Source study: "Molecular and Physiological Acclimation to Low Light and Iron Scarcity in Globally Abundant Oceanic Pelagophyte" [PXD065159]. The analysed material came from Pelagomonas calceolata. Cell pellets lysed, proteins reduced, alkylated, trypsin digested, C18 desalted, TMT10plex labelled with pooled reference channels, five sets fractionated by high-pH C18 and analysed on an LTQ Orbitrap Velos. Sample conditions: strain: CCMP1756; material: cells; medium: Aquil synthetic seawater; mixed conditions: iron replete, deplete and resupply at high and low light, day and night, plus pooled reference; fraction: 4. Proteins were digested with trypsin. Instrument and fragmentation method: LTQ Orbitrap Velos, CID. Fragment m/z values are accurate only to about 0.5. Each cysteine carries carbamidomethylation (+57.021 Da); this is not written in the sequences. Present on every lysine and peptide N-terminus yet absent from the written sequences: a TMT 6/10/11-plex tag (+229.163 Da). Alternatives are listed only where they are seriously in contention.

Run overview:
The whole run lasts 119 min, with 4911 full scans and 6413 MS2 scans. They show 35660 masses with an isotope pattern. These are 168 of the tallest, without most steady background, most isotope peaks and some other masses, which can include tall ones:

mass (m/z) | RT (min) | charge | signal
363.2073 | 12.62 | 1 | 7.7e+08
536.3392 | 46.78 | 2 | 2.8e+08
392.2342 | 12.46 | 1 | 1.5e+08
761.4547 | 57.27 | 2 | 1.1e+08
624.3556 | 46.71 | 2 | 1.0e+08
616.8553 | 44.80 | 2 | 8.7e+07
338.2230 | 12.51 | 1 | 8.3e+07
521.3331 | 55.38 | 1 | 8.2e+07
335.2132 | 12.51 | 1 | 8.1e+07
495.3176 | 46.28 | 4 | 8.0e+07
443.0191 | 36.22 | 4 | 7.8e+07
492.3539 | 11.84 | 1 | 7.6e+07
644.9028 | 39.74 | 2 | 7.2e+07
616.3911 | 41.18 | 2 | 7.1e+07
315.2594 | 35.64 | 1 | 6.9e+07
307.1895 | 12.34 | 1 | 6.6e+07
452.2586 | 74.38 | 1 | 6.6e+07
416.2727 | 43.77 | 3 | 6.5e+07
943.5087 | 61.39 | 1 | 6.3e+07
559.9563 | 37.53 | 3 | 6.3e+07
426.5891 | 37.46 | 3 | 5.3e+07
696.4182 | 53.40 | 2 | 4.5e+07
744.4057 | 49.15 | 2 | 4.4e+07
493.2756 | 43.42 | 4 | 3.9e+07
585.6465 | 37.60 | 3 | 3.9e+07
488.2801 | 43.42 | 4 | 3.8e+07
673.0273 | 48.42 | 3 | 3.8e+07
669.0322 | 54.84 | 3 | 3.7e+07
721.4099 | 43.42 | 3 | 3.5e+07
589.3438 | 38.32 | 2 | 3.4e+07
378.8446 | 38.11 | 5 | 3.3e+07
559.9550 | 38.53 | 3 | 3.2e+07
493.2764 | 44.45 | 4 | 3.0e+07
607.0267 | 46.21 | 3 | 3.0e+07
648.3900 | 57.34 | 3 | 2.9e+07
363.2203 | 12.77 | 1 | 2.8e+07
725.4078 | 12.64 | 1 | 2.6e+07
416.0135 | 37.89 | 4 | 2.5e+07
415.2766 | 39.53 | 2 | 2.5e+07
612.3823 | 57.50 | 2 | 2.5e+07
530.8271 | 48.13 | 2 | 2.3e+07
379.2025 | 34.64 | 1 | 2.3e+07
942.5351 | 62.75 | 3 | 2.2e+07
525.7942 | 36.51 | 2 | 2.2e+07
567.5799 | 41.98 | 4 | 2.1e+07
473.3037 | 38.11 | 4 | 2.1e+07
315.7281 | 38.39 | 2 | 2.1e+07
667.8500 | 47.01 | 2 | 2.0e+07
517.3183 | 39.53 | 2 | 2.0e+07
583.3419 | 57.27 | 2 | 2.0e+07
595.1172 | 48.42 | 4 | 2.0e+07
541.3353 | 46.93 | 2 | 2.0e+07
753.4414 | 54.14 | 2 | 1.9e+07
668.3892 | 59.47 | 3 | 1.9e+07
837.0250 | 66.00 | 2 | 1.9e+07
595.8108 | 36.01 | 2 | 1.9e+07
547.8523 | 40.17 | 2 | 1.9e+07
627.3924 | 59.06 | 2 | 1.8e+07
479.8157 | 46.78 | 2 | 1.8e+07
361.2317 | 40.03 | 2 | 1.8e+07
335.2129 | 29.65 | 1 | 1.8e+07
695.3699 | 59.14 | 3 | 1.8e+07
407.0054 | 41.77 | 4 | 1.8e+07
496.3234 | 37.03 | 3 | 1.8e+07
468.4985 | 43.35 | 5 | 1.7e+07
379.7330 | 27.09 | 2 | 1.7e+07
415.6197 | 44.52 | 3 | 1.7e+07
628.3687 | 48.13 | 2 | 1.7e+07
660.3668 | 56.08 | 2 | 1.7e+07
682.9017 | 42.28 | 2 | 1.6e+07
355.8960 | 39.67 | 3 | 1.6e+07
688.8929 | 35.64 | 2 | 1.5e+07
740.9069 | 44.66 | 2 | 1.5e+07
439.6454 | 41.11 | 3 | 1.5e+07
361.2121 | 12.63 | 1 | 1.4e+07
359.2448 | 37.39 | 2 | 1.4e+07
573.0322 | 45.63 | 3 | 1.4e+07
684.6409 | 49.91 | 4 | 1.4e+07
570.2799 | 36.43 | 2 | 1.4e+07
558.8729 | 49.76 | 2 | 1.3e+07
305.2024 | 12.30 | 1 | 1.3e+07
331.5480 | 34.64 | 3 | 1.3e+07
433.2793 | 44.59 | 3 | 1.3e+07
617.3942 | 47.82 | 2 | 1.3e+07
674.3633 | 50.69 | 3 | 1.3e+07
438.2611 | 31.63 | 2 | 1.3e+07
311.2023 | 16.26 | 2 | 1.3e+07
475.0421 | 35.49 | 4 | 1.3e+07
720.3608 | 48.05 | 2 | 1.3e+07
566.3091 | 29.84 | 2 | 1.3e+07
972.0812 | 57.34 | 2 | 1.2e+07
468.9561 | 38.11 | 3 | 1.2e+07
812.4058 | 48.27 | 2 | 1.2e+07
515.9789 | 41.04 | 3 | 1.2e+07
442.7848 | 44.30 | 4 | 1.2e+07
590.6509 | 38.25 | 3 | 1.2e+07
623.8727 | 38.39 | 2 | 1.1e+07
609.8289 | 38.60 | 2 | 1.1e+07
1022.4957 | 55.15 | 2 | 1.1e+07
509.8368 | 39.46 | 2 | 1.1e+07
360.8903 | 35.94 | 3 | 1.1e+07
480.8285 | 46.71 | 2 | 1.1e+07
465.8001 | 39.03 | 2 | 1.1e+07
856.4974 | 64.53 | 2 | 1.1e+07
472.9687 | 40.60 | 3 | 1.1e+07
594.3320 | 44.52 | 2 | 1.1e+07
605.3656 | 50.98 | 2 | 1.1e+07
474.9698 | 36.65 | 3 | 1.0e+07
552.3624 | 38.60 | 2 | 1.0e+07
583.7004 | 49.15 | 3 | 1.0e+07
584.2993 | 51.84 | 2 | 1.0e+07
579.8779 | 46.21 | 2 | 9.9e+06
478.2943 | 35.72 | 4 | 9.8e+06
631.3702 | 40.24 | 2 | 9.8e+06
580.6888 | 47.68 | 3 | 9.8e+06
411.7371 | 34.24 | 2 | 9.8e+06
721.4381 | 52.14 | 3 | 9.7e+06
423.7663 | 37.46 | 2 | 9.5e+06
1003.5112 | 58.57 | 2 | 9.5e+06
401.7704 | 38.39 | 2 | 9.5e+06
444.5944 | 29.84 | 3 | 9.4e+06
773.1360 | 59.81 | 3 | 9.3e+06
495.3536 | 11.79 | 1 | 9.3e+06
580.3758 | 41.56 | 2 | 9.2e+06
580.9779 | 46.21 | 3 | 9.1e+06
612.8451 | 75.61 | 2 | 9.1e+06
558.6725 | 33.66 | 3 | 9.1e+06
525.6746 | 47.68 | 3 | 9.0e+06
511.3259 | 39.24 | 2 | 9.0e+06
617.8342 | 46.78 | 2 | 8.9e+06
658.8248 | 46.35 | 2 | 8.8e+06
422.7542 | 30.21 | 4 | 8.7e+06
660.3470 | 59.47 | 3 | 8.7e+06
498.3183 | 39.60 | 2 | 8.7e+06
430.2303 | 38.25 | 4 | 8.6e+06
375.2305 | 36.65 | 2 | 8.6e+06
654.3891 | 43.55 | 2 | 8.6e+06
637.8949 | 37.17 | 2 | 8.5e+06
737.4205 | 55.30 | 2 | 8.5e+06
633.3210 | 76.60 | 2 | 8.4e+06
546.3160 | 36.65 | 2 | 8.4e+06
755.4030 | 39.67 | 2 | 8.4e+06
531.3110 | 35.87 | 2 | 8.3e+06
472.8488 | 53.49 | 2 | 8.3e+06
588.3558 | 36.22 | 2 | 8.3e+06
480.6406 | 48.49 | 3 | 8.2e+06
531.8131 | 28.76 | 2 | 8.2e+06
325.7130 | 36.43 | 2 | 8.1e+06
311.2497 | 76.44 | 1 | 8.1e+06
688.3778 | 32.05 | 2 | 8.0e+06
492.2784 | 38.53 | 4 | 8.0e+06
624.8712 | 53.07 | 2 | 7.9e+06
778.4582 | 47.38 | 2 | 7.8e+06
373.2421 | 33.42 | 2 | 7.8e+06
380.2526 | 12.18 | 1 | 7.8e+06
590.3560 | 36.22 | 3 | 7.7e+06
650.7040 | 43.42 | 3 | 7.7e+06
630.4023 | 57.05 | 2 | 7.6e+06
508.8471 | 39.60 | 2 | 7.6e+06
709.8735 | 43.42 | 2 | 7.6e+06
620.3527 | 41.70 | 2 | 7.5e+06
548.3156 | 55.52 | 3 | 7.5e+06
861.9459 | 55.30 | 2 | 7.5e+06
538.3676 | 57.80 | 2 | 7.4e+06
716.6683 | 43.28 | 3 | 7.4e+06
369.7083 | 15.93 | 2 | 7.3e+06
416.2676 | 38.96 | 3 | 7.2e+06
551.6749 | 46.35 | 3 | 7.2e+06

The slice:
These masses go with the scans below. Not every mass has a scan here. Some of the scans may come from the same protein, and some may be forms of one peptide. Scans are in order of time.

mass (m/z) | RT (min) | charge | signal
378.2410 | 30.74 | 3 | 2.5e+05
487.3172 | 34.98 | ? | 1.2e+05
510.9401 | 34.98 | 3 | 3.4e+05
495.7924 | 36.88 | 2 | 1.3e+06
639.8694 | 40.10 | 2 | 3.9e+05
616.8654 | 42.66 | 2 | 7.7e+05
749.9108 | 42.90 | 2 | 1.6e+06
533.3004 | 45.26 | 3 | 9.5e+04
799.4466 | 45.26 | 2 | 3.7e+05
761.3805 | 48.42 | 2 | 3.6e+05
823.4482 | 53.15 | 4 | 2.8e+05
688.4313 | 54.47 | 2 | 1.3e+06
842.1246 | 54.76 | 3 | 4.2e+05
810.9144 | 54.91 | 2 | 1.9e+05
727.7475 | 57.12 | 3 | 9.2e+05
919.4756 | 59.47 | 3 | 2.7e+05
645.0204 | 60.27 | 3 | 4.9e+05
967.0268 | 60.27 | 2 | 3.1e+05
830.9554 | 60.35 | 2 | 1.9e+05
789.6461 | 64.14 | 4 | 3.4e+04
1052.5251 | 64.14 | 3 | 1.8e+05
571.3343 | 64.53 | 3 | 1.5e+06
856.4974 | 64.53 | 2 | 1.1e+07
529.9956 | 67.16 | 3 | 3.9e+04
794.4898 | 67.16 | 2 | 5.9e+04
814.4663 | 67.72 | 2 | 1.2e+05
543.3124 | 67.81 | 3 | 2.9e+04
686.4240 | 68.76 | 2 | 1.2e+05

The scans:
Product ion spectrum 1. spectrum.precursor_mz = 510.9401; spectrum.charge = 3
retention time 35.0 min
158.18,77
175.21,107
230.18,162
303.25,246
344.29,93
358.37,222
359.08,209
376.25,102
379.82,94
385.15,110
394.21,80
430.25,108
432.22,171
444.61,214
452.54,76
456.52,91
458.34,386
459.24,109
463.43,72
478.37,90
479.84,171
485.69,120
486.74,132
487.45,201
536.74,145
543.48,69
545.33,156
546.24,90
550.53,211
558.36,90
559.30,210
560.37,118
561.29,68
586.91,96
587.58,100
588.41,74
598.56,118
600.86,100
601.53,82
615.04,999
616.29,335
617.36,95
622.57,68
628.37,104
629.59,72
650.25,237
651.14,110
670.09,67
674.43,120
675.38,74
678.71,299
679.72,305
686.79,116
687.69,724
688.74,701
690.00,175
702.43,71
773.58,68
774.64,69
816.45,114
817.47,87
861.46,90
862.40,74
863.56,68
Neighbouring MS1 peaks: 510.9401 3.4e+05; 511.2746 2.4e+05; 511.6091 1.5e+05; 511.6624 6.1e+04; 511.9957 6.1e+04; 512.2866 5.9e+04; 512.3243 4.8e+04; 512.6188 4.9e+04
Call: EAERAEALEAGR - 99%
Source protein: Uncharacterized protein (PECAL_3P28670, A0A8J2WZW3)
Peak labels:
y1 175.21
y3 303.25
y4 432.22
y5 545.33
y8 816.45
y9(2+) 486.74
y11(2+) 586.91
b2 430.25
b3 559.30
b4(2+) 358.37
b6(2+) 458.34
b8(2+) 550.53
b9(2+) 615.04
b10(2+) 650.25
y1-17 158.18

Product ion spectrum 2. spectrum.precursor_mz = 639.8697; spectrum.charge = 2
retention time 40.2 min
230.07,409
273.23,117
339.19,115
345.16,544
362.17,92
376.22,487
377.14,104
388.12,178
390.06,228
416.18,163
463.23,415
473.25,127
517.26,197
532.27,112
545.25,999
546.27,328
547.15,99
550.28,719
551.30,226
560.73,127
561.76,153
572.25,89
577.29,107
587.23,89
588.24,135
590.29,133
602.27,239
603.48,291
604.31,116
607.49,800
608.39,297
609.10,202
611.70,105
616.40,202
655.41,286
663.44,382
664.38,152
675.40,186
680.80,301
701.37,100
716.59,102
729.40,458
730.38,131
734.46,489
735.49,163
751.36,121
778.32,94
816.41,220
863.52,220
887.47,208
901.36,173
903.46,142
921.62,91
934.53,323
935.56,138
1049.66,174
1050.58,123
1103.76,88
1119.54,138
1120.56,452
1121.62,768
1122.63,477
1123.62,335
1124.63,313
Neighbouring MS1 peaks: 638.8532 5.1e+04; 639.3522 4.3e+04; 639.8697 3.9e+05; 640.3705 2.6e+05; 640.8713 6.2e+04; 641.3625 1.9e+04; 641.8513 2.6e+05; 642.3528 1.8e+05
Call: DAEALSSK - 99%
Source protein: Uncharacterized protein (PECAL_1P17210, A0A8J2S4Y8)
Peak labels:
y1 376.22
y2 463.23
y3 550.28
y4 663.44
y5 734.46
y6 863.52
y7 934.53
b1 345.16
b2 416.18
b3 545.25
b4 616.40
b5 729.40
b6 816.41
b7 903.46
y3-18 532.27
a2 388.12
a3 517.26
a5 701.37
y1+i 377.14
b3+i 546.27
y3+i 551.30
y4+i 664.38
b5+i 730.38
y5+i 735.49
y7+i 935.56

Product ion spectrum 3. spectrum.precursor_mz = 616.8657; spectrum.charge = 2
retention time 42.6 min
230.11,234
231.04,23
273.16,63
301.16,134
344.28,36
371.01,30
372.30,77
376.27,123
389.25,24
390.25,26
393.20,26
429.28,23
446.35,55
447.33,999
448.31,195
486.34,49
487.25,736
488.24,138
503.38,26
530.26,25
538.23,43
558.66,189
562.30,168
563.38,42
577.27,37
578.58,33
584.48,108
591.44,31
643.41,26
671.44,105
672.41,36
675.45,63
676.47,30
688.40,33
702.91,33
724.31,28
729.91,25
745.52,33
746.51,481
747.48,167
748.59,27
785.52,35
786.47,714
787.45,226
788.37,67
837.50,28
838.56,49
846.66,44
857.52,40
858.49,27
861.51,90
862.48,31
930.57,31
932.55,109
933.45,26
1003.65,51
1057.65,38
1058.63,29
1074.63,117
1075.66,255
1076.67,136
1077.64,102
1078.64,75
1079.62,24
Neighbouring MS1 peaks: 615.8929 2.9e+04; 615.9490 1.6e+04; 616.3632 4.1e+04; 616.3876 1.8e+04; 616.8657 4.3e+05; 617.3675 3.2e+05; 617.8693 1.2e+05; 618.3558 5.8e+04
Call: AADALDAK - 99%
Source protein: Pyruvate kinase (PECAL_5P20140, A0A8J2SVT4)
Peak labels:
y1 376.27
y2 447.33
y3 562.30
y4 675.45
y5 746.51
y6 861.51
y7 932.55
b1 301.16
b2 372.30
b3 487.25
b5 671.44
b6 786.47
b7 857.52
y2-18 429.28
a1 273.16
a2 344.28
a5 643.41
y2+i 448.31
b3+i 488.24
y3+i 563.38
b5+i 672.41
y4+i 676.47
y5+i 747.48
b6+i 787.45
b7+i 858.49
y6+i 862.48
y7+i 933.45

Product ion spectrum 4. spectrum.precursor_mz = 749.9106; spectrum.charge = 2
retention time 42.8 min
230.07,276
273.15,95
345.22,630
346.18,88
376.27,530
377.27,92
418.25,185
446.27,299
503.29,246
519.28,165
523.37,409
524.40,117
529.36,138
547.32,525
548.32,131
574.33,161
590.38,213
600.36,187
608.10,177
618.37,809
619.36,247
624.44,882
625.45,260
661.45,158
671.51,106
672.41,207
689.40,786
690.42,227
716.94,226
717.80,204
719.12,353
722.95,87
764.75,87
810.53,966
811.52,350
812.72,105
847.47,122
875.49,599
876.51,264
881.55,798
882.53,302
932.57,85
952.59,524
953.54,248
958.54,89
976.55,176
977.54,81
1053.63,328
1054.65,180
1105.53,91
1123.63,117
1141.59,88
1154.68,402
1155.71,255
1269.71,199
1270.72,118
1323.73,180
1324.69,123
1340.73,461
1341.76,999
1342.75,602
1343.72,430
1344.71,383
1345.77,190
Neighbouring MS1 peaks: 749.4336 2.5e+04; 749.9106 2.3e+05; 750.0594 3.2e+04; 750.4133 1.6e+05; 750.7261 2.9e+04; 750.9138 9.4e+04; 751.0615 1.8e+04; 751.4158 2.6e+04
Call: DTTAAGETFK - 99%
Source protein: Uncharacterized protein (PCAL00307_LOCUS2192, A0A7S3ZL72)
Peak labels:
y1 376.27
y2 523.37
y3 624.44
y5 810.53
y6 881.55
y7 952.59
y8 1053.63
y9 1154.68
b1 345.22
b2 446.27
b3 547.32
b4 618.37
b5 689.40
b7 875.49
b8 976.55
b9 1123.63
b3-18 529.36
b4-18 600.36
b8-18 958.54
b9-18 1105.53
a2 418.25
a3 519.28
a4 590.38
a5 661.45
a7 847.47
y1+i 377.27
y2+i 524.40
b3+i 548.32
b4+i 619.36
y3+i 625.45
b5+i 690.42
y5+i 811.52
b7+i 876.51
y6+i 882.53
y7+i 953.54
b8+i 977.54
y8+i 1054.65
y9+i 1155.71

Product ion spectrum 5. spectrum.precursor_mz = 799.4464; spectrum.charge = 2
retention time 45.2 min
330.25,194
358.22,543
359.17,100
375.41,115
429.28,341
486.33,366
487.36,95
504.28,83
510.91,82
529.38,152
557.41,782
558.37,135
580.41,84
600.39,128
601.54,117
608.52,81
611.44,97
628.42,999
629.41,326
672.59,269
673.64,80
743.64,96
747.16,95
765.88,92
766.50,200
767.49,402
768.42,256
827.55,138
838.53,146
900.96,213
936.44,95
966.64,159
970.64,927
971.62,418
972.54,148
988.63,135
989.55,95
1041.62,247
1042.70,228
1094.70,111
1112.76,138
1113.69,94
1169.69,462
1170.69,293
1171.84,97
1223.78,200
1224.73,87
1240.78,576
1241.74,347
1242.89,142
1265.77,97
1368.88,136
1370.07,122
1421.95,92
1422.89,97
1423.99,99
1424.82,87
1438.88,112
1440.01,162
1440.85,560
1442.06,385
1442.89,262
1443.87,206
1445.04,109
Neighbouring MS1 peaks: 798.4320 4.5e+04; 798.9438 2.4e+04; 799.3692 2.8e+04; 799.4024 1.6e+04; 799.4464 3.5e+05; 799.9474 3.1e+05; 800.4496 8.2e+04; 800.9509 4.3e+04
Call: QAGAAPLQQELSR - 99%
Source protein: Uncharacterized protein (PECAL_1P17210, A0A8J2S4Y8)
Peak labels:
y3 375.41
y4 504.28
y8 970.64
y9 1041.62
y10 1112.76
y11 1169.69
y12 1240.78
b1 358.22
b2 429.28
b3 486.33
b4 557.41
b5 628.42
b7 838.53
b8 966.64
b9 1094.70
b10 1223.78
b5-17 611.44
a1 330.25
a4 529.38
a5 600.39
b1+i 359.17
b3+i 487.36
b4+i 558.37
b5+i 629.41
y8+i 971.62
y10+i 1113.69
y11+i 1170.69
b10+i 1224.73
y12+i 1241.74

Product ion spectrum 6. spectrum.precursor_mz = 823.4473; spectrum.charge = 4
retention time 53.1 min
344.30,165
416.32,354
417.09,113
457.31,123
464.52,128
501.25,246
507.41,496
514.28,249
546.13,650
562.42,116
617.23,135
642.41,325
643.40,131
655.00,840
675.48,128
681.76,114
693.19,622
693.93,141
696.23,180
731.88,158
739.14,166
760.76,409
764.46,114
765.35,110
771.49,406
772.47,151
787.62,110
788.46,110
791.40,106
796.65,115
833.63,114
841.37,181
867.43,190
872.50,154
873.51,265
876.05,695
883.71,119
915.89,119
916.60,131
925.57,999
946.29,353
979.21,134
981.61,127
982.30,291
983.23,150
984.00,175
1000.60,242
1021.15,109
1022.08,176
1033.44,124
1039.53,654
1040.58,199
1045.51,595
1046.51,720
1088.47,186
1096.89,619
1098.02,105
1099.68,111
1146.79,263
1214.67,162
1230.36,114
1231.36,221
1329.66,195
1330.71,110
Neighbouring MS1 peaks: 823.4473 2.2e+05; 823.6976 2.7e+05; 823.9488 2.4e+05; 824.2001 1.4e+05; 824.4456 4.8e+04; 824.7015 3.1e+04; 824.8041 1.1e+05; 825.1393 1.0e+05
Call: NIGQETQVDDIVDDESKDRIVSK - 99%
Source protein: Uncharacterized protein (PECAL_1P16420, A0A8J2WXA1)
Peak labels:
y3 562.42
y4 675.48
y5(2+) 416.32
y9(2+) 760.76
y13(2+) 981.61
y13(3+) 655.00
y14(2+) 1039.53
y14(3+) 693.19
y15(2+) 1096.89
b1 344.30
b2 457.31
b3 514.28
b4 642.41
b6 872.50
b7 1000.60
b8 1099.68
b9 1214.67
b10 1329.66
b5 or b12(2+) 771.49
b4+i 643.40
b10+i 1330.71

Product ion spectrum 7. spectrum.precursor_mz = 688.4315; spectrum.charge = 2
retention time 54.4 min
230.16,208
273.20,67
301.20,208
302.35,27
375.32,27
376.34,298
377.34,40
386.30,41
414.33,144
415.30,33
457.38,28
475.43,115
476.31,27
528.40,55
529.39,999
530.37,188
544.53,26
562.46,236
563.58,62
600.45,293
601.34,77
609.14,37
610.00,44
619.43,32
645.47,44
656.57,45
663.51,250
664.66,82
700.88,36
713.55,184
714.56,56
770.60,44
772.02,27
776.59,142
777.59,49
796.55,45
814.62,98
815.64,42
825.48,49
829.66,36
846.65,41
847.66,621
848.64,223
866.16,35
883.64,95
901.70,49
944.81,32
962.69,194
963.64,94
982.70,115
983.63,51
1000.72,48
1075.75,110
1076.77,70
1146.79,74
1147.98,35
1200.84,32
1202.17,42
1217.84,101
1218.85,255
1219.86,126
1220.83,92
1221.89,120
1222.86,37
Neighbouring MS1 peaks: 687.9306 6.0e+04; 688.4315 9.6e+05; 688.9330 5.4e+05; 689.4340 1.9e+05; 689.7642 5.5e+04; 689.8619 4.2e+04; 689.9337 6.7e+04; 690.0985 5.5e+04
Call: AIDALTSVK - 99%
Source protein: 2-isopropylmalate synthase (PECAL_6P04020, A0A8J2SZ46)
Peak labels:
y1 376.34
y2 475.43
y3 562.46
y4 663.51
y5 776.59
y6 847.66
y7 962.69
y8 1075.75
b1 301.20
b2 414.33
b3 529.39
b4 600.45
b5 713.55
b6 814.62
b7 901.70
b8 1000.72
y2-18 457.38
y3-18 544.53
y4-18 645.47
y6-18 829.66
b6-18 796.55
b7-18 883.64
b8-18 982.70
a1 273.20
a2 386.30
y1+i 377.34
b2+i 415.30
y2+i 476.31
b3+i 530.37
y3+i 563.58
b4+i 601.34
y4+i 664.66
b5+i 714.56
y5+i 777.59
b6+i 815.64
y6+i 848.64
y7+i 963.64
b8-18+i 983.63
y8+i 1076.77

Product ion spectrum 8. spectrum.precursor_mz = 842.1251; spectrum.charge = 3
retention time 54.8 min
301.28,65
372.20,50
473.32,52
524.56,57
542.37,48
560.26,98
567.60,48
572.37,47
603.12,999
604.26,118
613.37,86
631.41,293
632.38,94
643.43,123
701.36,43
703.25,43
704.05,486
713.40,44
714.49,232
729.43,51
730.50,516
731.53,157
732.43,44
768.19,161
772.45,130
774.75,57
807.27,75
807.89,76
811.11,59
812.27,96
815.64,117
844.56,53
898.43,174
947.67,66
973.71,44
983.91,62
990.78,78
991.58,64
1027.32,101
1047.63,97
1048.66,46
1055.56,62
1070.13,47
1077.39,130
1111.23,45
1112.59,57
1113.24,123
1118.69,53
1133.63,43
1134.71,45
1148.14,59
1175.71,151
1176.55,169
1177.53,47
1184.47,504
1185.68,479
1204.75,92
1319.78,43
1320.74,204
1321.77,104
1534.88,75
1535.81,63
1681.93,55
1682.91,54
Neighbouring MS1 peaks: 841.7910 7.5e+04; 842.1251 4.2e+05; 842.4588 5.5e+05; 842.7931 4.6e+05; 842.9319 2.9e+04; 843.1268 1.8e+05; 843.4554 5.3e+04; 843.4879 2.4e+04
Call: AATSAVIFGASDACAQKLER - 99%
Source protein: Peroxisomal membrane protein MPV17 (PCAL00307_LOCUS9364, A0A7S3ZTZ1)
Peak labels:
y6 973.71
y7 1133.63
y7(2+) 567.60
y8 1204.75
y9 1319.78
y10(2+) 704.05
y12 1534.88
y12(2+) 768.19
y13 1681.93
y14(2+) 898.43
y15(2+) 947.67
y18(2+) 1077.39
y19(2+) 1112.59
b1 301.28
b2 372.20
b3 473.32
b4 560.26
b5 631.41
b6 730.50
b9 1047.63
b10 1118.69
b12 1320.74
b15(2+) 812.27
b18(2+) 1111.23
b19(2+) 1175.71
b4-18 542.37
b5-18 613.37
a7 815.64
y8(2+) or b11(2+) 603.12
b5+i 632.38
b6+i 731.53
b9+i 1048.66
b12+i 1321.77
y12+i 1535.81
y13+i 1682.91

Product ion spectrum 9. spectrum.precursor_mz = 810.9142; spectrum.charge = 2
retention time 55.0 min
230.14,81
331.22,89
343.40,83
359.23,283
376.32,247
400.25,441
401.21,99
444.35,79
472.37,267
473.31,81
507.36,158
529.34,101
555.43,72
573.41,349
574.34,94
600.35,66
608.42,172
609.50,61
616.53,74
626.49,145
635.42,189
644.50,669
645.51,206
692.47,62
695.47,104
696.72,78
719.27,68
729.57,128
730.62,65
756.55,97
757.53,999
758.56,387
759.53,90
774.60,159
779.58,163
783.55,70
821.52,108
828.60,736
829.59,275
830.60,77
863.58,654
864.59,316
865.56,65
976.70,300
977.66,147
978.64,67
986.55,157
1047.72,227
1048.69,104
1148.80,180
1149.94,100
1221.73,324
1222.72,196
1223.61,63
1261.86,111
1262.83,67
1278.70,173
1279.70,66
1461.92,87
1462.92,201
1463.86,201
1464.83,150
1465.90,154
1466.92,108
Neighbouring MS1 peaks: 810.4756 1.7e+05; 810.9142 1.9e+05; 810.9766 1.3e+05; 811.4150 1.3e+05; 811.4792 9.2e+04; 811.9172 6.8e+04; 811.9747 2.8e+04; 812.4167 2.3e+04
Call: IYEGEWVDGAPR - 90%
Source protein: MORN repeat-containing protein 3 (PECAL_3P24590, A0A8J2WZK6)
Peak labels:
y4 400.25
y9 986.55
b3 635.42
b4 692.47
b5 821.52
b8 1221.73
y7-17 783.55
b1 or y3 343.40
b9 or y11 1278.70
y4+i 401.21
b8+i 1222.72

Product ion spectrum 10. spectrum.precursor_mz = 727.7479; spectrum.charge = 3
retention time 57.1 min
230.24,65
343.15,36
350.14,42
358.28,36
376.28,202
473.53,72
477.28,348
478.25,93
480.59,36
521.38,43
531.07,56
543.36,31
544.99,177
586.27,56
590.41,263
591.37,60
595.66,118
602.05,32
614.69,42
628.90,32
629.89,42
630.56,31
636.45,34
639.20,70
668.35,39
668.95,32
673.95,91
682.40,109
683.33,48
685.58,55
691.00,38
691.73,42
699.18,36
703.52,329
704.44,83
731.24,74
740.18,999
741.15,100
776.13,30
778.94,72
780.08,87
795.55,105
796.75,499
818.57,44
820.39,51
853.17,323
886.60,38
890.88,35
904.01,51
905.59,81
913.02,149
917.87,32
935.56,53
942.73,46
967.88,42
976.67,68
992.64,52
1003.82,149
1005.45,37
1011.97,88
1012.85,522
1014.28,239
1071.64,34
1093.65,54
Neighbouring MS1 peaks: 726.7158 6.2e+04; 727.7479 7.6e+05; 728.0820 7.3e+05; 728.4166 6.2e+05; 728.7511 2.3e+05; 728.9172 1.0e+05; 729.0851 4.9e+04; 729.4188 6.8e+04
Call: QANRIFETSSDLLTK - 99%
Source protein: Putative rubisco expression protein CfxQ (cfxQ, A0A0K1IK19)
Peak labels:
y1 376.28
y2 477.28
y3 590.41
y4 703.52
y5 818.57
y6 905.59
y7 992.64
y8 1093.65
b3 543.36
b7(2+) 544.99
b8(2+) 595.66
b11(2+) 740.18
b12(2+) 796.75
b13(2+) 853.17
b5-17 795.55
b10(2+) or b4-17 682.40
y2+i 478.25
y3+i 591.37
y4+i 704.44

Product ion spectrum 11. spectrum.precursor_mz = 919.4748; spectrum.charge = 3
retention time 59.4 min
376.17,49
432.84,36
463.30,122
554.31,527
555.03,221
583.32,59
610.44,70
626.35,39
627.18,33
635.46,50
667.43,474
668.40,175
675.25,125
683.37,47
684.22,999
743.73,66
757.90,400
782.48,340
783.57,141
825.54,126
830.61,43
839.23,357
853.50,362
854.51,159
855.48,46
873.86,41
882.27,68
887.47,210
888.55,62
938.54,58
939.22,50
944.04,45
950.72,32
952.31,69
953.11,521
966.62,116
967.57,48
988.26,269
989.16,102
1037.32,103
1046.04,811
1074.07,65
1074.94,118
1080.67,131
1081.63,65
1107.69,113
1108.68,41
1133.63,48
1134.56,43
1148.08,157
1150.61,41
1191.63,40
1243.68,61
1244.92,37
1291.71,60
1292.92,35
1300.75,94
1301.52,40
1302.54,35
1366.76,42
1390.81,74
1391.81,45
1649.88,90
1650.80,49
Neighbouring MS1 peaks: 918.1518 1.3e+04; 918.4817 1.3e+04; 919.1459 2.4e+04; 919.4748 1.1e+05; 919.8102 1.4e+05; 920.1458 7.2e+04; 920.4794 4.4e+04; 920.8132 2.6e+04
Call: KYNQDGSDFYNLADGFSK - 99%
Source protein: Bromo domain-containing protein (PECAL_1P34980, A0A8J2WSU6)
Peak labels:
y2 463.30
y3 610.44
y4 667.43
y5 782.48
y6 853.50
y7 966.62
y8 1080.67
y9 1243.68
y10 1390.81
y13 1649.88
y13(2+) 825.54
b3(2+) 432.84
b5 1107.69
b5(2+) 554.31
b7(2+) 626.35
b8 1366.76
b8(2+) 684.22
b10(2+) 839.23
b13(2+) 988.26
b15(2+) 1074.07
y4+i 668.40
y5+i 783.57
y6+i 854.51
y7+i 967.57
y8+i 1081.63
b5+i 1108.68
y10+i 1391.81
y13+i 1650.80

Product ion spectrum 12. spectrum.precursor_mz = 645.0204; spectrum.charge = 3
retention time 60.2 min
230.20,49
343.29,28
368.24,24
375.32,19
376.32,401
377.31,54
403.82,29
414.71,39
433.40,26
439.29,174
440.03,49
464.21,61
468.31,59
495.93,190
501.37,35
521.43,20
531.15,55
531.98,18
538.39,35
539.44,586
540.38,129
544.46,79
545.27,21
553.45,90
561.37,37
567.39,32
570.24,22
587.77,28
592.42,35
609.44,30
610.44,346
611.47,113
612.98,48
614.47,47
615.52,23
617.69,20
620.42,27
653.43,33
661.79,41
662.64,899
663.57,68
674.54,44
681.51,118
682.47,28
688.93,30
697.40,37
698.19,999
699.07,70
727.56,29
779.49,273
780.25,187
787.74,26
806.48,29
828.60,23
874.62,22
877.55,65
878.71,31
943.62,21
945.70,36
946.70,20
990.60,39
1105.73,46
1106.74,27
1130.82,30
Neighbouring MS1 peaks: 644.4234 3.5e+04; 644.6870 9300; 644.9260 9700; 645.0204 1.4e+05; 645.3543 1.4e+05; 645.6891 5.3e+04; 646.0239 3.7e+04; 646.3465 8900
Call: YSSAPAAIDFAAYK - 99%
Source protein: ATP synthase subunit d, mitochondrial (PCAL00307_LOCUS5158, A0A7S3ZPJ3)
Peak labels:
y1 376.32
y2 539.44
y3 610.44
y4 681.51
y5 828.60
y6 943.62
y12(2+) 727.56
b3 567.39
b6 806.48
b7 877.55
b7(2+) 439.29
b8 990.60
b8(2+) 495.93
b9 1105.73
b9(2+) 553.45
b11(2+) 662.64
b12(2+) 698.19
b13(2+) 779.49
y2-18 521.43
y3-18 592.42
b4-18 620.42
y1+i 377.31
y2+i 540.38
y3+i 611.47
y4+i 682.47
b7+i 878.71
b9+i 1106.74

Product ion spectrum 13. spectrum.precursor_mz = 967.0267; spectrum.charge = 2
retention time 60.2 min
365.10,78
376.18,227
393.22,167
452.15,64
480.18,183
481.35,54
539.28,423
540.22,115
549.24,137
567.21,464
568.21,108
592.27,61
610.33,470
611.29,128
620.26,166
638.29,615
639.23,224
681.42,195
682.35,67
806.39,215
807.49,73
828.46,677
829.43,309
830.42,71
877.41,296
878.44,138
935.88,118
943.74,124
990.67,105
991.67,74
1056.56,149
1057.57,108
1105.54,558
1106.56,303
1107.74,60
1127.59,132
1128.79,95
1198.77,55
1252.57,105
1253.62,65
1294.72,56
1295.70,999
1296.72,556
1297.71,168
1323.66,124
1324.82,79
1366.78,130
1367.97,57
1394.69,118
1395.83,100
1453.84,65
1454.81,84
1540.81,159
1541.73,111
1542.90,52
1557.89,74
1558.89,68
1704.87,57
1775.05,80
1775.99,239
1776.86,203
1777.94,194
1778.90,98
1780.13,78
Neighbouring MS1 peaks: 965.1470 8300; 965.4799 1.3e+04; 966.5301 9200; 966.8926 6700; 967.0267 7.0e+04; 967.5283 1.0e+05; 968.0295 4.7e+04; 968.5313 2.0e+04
Same neutral mass as scan 12, in a different charge state and at about the same time. Recurring here: that scan's b3, b6, b7, b9, y1, y3, y4 and y5.
Call: YSSAPAAIDFAAYK - 99%
Source protein: ATP synthase subunit d, mitochondrial (PCAL00307_LOCUS5158, A0A7S3ZPJ3)
Peak labels:
y1 376.18
y3 610.33
y4 681.42
y5 828.46
y7 1056.56
y8 1127.59
y9 1198.77
y10 1295.70
y11 1366.78
y12 1453.84
y13 1540.81
b1 393.22
b2 480.18
b3 567.21
b4 638.29
b6 806.39
b7 877.41
b9 1105.54
b10 1252.57
b11 1323.66
b12 1394.69
b13 1557.89
y3-18 592.27
b3-18 549.24
b4-18 620.26
a1 365.10
a2 452.15
y2 or a3 539.28
b2+i 481.35
b3+i 568.21
y3+i 611.29
b4+i 639.23
y4+i 682.35
b6+i 807.49
y5+i 829.43
b7+i 878.44
y7+i 1057.57
b9+i 1106.56
y8+i 1128.79
b10+i 1253.62
y10+i 1296.72
b11+i 1324.82
y11+i 1367.97
b12+i 1395.83
y13+i 1541.73
b13+i 1558.89

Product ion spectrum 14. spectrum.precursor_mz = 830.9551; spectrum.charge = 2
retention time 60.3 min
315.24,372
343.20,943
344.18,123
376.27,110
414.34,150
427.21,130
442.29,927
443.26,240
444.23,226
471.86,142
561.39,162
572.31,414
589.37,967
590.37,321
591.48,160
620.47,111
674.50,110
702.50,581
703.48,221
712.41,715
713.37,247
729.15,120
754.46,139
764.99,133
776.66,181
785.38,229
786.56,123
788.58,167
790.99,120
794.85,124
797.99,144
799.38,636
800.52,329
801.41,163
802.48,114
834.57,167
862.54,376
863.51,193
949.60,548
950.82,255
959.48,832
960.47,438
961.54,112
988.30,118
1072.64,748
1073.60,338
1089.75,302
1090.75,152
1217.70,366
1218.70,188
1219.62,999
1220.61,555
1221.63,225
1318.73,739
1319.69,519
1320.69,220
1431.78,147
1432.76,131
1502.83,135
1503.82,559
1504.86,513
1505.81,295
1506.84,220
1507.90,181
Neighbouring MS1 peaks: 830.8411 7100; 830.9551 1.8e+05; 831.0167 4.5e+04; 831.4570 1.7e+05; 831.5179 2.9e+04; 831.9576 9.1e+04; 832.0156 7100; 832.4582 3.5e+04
Call: LVFLCSPGNPTAR - 99%
Source protein: histidinol-phosphate transaminase (PCAL00307_LOCUS3249, A0A7S4E438)
Peak labels:
y7 712.41
y8 799.38
y9 959.48
y10 1072.64
y11 1219.62
y12 1318.73
b1 343.20
b2 442.29
b3 589.37
b4 702.50
b5 862.54
b6 949.60
b9 1217.70
y4-17 427.21
a1 315.24
a2 414.34
a3 561.39
a4 674.50
a5 834.57
b2+i 443.26
b3+i 590.37
b4+i 703.48
y7+i 713.37
y8+i 800.52
b5+i 863.51
y9+i 960.47
y10+i 1073.60
b9+i 1218.70
y11+i 1220.61
y12+i 1319.69

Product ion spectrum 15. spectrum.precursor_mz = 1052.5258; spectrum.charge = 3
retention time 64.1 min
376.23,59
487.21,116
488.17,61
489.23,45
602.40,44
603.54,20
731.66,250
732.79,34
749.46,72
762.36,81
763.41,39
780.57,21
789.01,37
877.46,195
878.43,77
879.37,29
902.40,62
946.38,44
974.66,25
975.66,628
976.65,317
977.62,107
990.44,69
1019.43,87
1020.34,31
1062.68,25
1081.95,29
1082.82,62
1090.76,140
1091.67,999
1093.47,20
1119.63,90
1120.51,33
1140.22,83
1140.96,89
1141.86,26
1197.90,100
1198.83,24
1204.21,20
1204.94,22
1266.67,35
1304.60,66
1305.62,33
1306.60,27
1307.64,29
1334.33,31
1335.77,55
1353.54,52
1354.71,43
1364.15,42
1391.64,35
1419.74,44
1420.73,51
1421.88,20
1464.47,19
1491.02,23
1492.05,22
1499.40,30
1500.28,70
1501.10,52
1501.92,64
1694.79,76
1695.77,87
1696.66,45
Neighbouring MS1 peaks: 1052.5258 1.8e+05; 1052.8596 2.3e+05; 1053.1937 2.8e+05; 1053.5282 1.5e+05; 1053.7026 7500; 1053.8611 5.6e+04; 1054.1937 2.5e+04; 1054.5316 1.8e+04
Call: SLGCDDIEFSPEDAGRSDPEFLIK - 99%
Source protein: 2-isopropylmalate synthase (PECAL_6P04020, A0A8J2SZ46)
Peak labels:
y1 376.23
y3 602.40
y4 749.46
y6 975.66
y7 1090.76
y12(2+) 789.01
y16(2+) 1019.43
y18(2+) 1140.22
y19(2+) 1197.90
b3 487.21
b5 762.36
b6 877.46
b7 990.44
b8 1119.63
b9 1266.67
b10 1353.54
b13 1694.79
b20(2+) 1204.21
b22(2+) 1334.33
y11(2+) or y4-18 731.66
y3+i 603.54
b5+i 763.41
b6+i 878.43
y6+i 976.65
b8+i 1120.51
b10+i 1354.71
b13+i 1695.77

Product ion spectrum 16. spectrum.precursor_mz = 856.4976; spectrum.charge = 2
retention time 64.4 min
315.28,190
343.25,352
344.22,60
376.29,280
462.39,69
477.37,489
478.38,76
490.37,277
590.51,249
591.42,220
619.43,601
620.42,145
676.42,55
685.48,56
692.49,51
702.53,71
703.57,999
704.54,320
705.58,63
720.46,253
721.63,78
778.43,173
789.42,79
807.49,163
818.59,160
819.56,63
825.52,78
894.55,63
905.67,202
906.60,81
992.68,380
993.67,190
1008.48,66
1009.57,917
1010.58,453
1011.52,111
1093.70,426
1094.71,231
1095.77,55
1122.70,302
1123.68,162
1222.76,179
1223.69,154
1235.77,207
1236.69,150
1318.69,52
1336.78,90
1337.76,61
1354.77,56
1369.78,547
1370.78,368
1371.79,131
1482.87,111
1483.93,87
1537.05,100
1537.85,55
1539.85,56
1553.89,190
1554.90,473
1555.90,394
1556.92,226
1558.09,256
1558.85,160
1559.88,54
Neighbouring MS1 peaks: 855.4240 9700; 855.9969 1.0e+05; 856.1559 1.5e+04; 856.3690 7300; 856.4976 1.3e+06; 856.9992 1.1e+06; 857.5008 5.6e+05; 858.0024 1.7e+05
Compared with scan 10, this peptide measures about 469.24 Da lighter. The peaks in common include that scan's y1, y2, y3, y4, y5, y6, y7 and y8.
Call: IFETSSDLLTK - 99%
Source protein: Putative rubisco expression protein CfxQ (cfxQ, A0A0K1IK19)
Peak labels:
y1 376.29
y2 477.37
y3 590.51
y4 703.57
y5 818.59
y6 905.67
y7 992.68
y8 1093.70
y9 1222.76
y10 1369.78
b1 343.25
b2 490.37
b3 619.43
b4 720.46
b5 807.49
b6 894.55
b7 1009.57
b8 1122.70
b9 1235.77
b10 1336.78
y10-18(2+) 676.42
b4-18 702.53
b5-18 789.42
b10-18 1318.69
a1 315.28
a2 462.39
a4 692.49
y2+i 478.38
b3+i 620.42
y4+i 704.54
b4+i 721.63
y5+i 819.56
y6+i 906.60
y7+i 993.67
b7+i 1010.58
y8+i 1094.71
b8+i 1123.68
y9+i 1223.69
b9+i 1236.69
b10+i 1337.76
y10+i 1370.78

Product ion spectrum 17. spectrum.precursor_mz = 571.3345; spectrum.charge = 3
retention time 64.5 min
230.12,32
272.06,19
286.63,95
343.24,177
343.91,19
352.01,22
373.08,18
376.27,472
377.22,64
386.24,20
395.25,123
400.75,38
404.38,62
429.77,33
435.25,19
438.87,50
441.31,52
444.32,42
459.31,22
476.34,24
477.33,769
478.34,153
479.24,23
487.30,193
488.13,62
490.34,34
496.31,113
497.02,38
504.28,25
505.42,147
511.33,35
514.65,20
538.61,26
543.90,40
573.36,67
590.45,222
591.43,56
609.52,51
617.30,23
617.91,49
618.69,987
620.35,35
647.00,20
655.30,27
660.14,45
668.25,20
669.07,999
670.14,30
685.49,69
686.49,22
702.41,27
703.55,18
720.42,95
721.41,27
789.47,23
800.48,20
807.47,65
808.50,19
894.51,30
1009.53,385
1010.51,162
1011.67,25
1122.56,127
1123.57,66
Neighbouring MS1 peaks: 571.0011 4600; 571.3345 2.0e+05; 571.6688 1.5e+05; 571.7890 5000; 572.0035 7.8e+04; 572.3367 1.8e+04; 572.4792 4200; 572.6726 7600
The same neutral mass as scan 16, in a different charge state and at about the same time. The peaks in common include scan 16's b4, b5, b6, b7, b8, y1, y2 and y3.
Call: IFETSSDLLTK - 99%
Source protein: Putative rubisco expression protein CfxQ (cfxQ, A0A0K1IK19)
Peak labels:
y1 376.27
y2 477.33
y3 590.45
b1 343.24
b2 490.34
b4 720.42
b5 807.47
b5(2+) 404.38
b6 894.51
b7 1009.53
b7(2+) 505.42
b8 1122.56
b9(2+) 618.69
b10(2+) 669.07
y2-18 459.31
y3-17 573.36
y5-18 800.48
b4-18 702.41
b5-18 789.47
b5-18(2+) 395.25
b7-18(2+) 496.31
y1+i 377.22
y2+i 478.34
b4+i 721.41
b5+i 808.50
b7+i 1010.51
b8+i 1123.57

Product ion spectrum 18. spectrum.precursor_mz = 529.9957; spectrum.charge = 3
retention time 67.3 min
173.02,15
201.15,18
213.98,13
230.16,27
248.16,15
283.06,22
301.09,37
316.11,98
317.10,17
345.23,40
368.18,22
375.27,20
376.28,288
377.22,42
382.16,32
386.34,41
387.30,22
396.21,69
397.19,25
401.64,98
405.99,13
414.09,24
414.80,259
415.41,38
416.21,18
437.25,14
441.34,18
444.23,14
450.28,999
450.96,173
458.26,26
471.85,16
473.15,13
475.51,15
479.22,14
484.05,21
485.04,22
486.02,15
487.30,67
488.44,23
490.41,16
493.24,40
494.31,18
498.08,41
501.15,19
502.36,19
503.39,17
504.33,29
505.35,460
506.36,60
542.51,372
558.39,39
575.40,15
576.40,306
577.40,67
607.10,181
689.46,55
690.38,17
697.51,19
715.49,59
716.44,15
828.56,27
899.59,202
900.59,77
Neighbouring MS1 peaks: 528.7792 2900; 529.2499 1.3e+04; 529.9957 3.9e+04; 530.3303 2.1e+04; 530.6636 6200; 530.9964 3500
Call: VDASLLALAEK - 99%
Source protein: ATP synthase subunit d, mitochondrial (PCAL00307_LOCUS5158, A0A7S3ZPJ3)
Peak labels:
y1 376.28
y2 505.35
y3 576.40
y4 689.46
y4(2+) 345.23
b5 715.49
b6 828.56
b6(2+) 414.80
b7 899.59
b7(2+) 450.28
b9(2+) 542.51
b10(2+) 607.10
y3-18 558.39
y1+i 377.22
y2+i 506.36
y3+i 577.40
y4+i 690.38
b5+i 716.44
b7+i 900.59

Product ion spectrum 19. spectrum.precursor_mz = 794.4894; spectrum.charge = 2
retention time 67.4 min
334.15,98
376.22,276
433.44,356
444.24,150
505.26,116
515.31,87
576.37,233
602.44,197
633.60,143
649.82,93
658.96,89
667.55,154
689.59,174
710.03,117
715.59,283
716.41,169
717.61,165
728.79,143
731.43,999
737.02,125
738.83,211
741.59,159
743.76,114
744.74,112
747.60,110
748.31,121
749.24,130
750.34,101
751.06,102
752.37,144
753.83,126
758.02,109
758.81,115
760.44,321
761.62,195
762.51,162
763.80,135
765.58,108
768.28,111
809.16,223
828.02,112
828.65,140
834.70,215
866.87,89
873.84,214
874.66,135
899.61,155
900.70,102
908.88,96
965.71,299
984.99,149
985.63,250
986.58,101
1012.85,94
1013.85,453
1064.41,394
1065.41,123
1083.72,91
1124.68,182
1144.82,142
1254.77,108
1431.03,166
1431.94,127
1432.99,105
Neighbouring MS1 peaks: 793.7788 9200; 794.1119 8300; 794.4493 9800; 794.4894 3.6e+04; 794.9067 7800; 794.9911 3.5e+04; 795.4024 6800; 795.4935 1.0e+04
The same neutral mass as scan 18, at another charge and at about the same time. The peaks in common include scan 18's b5, b6, b7, y1, y2, y3 and y4.
Call: VDASLLALAEK - 99%
Source protein: ATP synthase subunit d, mitochondrial (PCAL00307_LOCUS5158, A0A7S3ZPJ3)
Peak labels:
y1 376.22
y2 505.26
y3 576.37
y4 689.59
y5 760.44
y9 1144.82
b2 444.24
b3 515.31
b4 602.44
b5 715.59
b6 828.65
b7 899.61
b8 1012.85
b9 1083.72
b5+i 716.41
y5+i 761.62
b7+i 900.70

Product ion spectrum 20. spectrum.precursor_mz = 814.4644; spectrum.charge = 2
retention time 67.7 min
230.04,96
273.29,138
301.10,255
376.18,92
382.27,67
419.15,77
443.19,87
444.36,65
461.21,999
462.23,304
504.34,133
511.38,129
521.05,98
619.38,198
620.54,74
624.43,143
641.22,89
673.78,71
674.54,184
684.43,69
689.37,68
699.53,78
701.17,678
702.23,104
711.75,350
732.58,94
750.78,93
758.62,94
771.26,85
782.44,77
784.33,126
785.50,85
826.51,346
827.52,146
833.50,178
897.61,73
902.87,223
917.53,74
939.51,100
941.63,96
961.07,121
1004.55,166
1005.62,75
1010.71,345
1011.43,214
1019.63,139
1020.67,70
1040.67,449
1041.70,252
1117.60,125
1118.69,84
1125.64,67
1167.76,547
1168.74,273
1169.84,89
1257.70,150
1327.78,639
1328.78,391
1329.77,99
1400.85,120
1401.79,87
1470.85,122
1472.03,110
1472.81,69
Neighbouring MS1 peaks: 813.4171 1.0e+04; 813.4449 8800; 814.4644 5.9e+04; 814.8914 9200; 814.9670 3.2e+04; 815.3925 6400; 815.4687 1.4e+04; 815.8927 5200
Call: APIISDILDGTQR - 99%
Source protein: Tim44-like domain-containing protein (PCAL00307_LOCUS17523, A0A7S4EBQ1)
Peak labels:
y4 461.21
y6 689.37
y8 917.53
y9 1004.55
y10 1117.60
y12 1327.78
b1 301.10
b3 511.38
b4 624.43
b6 826.51
b7 939.51
b9 1167.76
y4-18 443.19
a1 273.29
y4+i 462.23
b6+i 827.52
y9+i 1005.62
y10+i 1118.69
b9+i 1168.74
y12+i 1328.78

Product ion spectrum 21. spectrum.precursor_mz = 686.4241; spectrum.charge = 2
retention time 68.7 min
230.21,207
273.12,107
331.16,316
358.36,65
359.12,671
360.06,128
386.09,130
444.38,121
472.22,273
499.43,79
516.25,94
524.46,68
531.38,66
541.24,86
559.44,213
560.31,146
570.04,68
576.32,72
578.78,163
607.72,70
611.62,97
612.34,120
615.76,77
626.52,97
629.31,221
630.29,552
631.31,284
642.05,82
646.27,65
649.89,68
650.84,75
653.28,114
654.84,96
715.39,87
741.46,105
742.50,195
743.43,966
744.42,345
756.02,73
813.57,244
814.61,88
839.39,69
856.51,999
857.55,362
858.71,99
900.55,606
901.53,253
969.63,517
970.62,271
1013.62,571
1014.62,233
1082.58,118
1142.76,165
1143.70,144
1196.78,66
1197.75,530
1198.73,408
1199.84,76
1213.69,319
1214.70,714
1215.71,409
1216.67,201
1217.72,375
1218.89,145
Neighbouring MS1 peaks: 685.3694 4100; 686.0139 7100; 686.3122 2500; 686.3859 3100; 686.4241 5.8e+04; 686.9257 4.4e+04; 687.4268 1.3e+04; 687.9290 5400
Call: EISALLLIDR - 99%
Source protein: Putative rubisco expression protein CfxQ (cfxQ, A0A0K1IK19)
Peak labels:
y4 516.25
y5 629.31
y6 742.50
y7 813.57
y8 900.55
y9 1013.62
b1 359.12
b2 472.22
b3 559.44
b4 630.29
b5 743.43
b6 856.51
b7 969.63
b8 1082.58
b9 1197.75
y2-17 273.12
y3-17 386.09
b3-18 541.24
a1 331.16
a2 444.38
a3 531.38
a5 715.39
b4-18 or y5-17 612.34
b1+i 360.06
b4+i 631.31
b5+i 744.42
y7+i 814.61
b6+i 857.55
y8+i 901.53
b7+i 970.62
y9+i 1014.62
b9+i 1198.73

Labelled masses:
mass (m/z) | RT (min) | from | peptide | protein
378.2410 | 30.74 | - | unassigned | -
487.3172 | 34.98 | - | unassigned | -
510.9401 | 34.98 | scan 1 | EAERAEALEAGR | Uncharacterized protein (A0A8J2WZW3)
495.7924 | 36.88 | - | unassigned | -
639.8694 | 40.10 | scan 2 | DAEALSSK | Uncharacterized protein (A0A8J2S4Y8)
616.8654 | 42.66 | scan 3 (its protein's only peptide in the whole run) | AADALDAK | Pyruvate kinase (A0A8J2SVT4) (rests on one peptide)
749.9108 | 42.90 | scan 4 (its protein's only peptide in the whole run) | DTTAAGETFK | Uncharacterized protein (A0A7S3ZL72) (rests on one peptide)
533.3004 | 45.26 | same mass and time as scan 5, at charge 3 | QAGAAPLQQELSR | Uncharacterized protein (A0A8J2S4Y8)
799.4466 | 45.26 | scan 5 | QAGAAPLQQELSR | Uncharacterized protein (A0A8J2S4Y8)
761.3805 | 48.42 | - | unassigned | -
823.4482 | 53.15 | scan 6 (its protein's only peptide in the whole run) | NIGQETQVDDIVDDESKDRIVSK | Uncharacterized protein (A0A8J2WXA1) (rests on one peptide)
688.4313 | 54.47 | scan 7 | AIDALTSVK | 2-isopropylmalate synthase (A0A8J2SZ46)
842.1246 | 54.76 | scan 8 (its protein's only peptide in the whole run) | AATSAVIFGASDACAQKLER | Peroxisomal membrane protein MPV17 (A0A7S3ZTZ1) (rests on one peptide)
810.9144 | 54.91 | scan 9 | IYEGEWVDGAPR | MORN repeat-containing protein 3 (A0A8J2WZK6)
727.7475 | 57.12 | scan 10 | QANRIFETSSDLLTK | cfxQ
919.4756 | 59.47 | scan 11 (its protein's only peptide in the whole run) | KYNQDGSDFYNLADGFSK | Bromo domain-containing protein (A0A8J2WSU6) (rests on one peptide)
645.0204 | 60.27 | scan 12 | YSSAPAAIDFAAYK | ATP synthase subunit d, mitochondrial (A0A7S3ZPJ3)
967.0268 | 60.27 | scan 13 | YSSAPAAIDFAAYK | ATP synthase subunit d, mitochondrial (A0A7S3ZPJ3)
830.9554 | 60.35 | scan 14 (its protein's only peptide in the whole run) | LVFLCSPGNPTAR | histidinol-phosphate transaminase (A0A7S4E438) (rests on one peptide)
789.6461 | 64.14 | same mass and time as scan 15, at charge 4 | SLGCDDIEFSPEDAGRSDPEFLIK | 2-isopropylmalate synthase (A0A8J2SZ46)
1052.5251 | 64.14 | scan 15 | SLGCDDIEFSPEDAGRSDPEFLIK | 2-isopropylmalate synthase (A0A8J2SZ46)
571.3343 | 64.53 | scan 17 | IFETSSDLLTK | cfxQ
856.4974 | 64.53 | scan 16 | IFETSSDLLTK | cfxQ
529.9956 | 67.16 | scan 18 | VDASLLALAEK | ATP synthase subunit d, mitochondrial (A0A7S3ZPJ3)
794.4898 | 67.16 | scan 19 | VDASLLALAEK | ATP synthase subunit d, mitochondrial (A0A7S3ZPJ3)
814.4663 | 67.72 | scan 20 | APIISDILDGTQR | Tim44-like domain-containing protein (A0A7S4EBQ1)
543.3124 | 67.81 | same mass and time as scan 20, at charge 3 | APIISDILDGTQR | Tim44-like domain-containing protein (A0A7S4EBQ1)
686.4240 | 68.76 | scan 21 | EISALLLIDR | cfxQ

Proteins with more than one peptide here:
- Scans 2 and 5: 2 peptides of Uncharacterized protein (PECAL_1P17210, A0A8J2S4Y8). These scans cover residues 116-128 and 665-672 of its 830 residues.
- Scans 7 and 15: 2 peptides of 2-isopropylmalate synthase (PECAL_6P04020, A0A8J2SZ46). These scans cover residues 184-207 and 508-516 of its 603 residues.
- Scans 10, 16, 17 and 21: 3 peptides of Putative rubisco expression protein CfxQ (cfxQ, A0A0K1IK19). These scans cover residues 40-49 and 257-271 of its 291 residues.
- Scans 12, 13, 18 and 19: 2 peptides of ATP synthase subunit d, mitochondrial (PCAL00307_LOCUS5158, A0A7S3ZPJ3). These scans cover residues 57-70 and 73-83 of its 170 residues.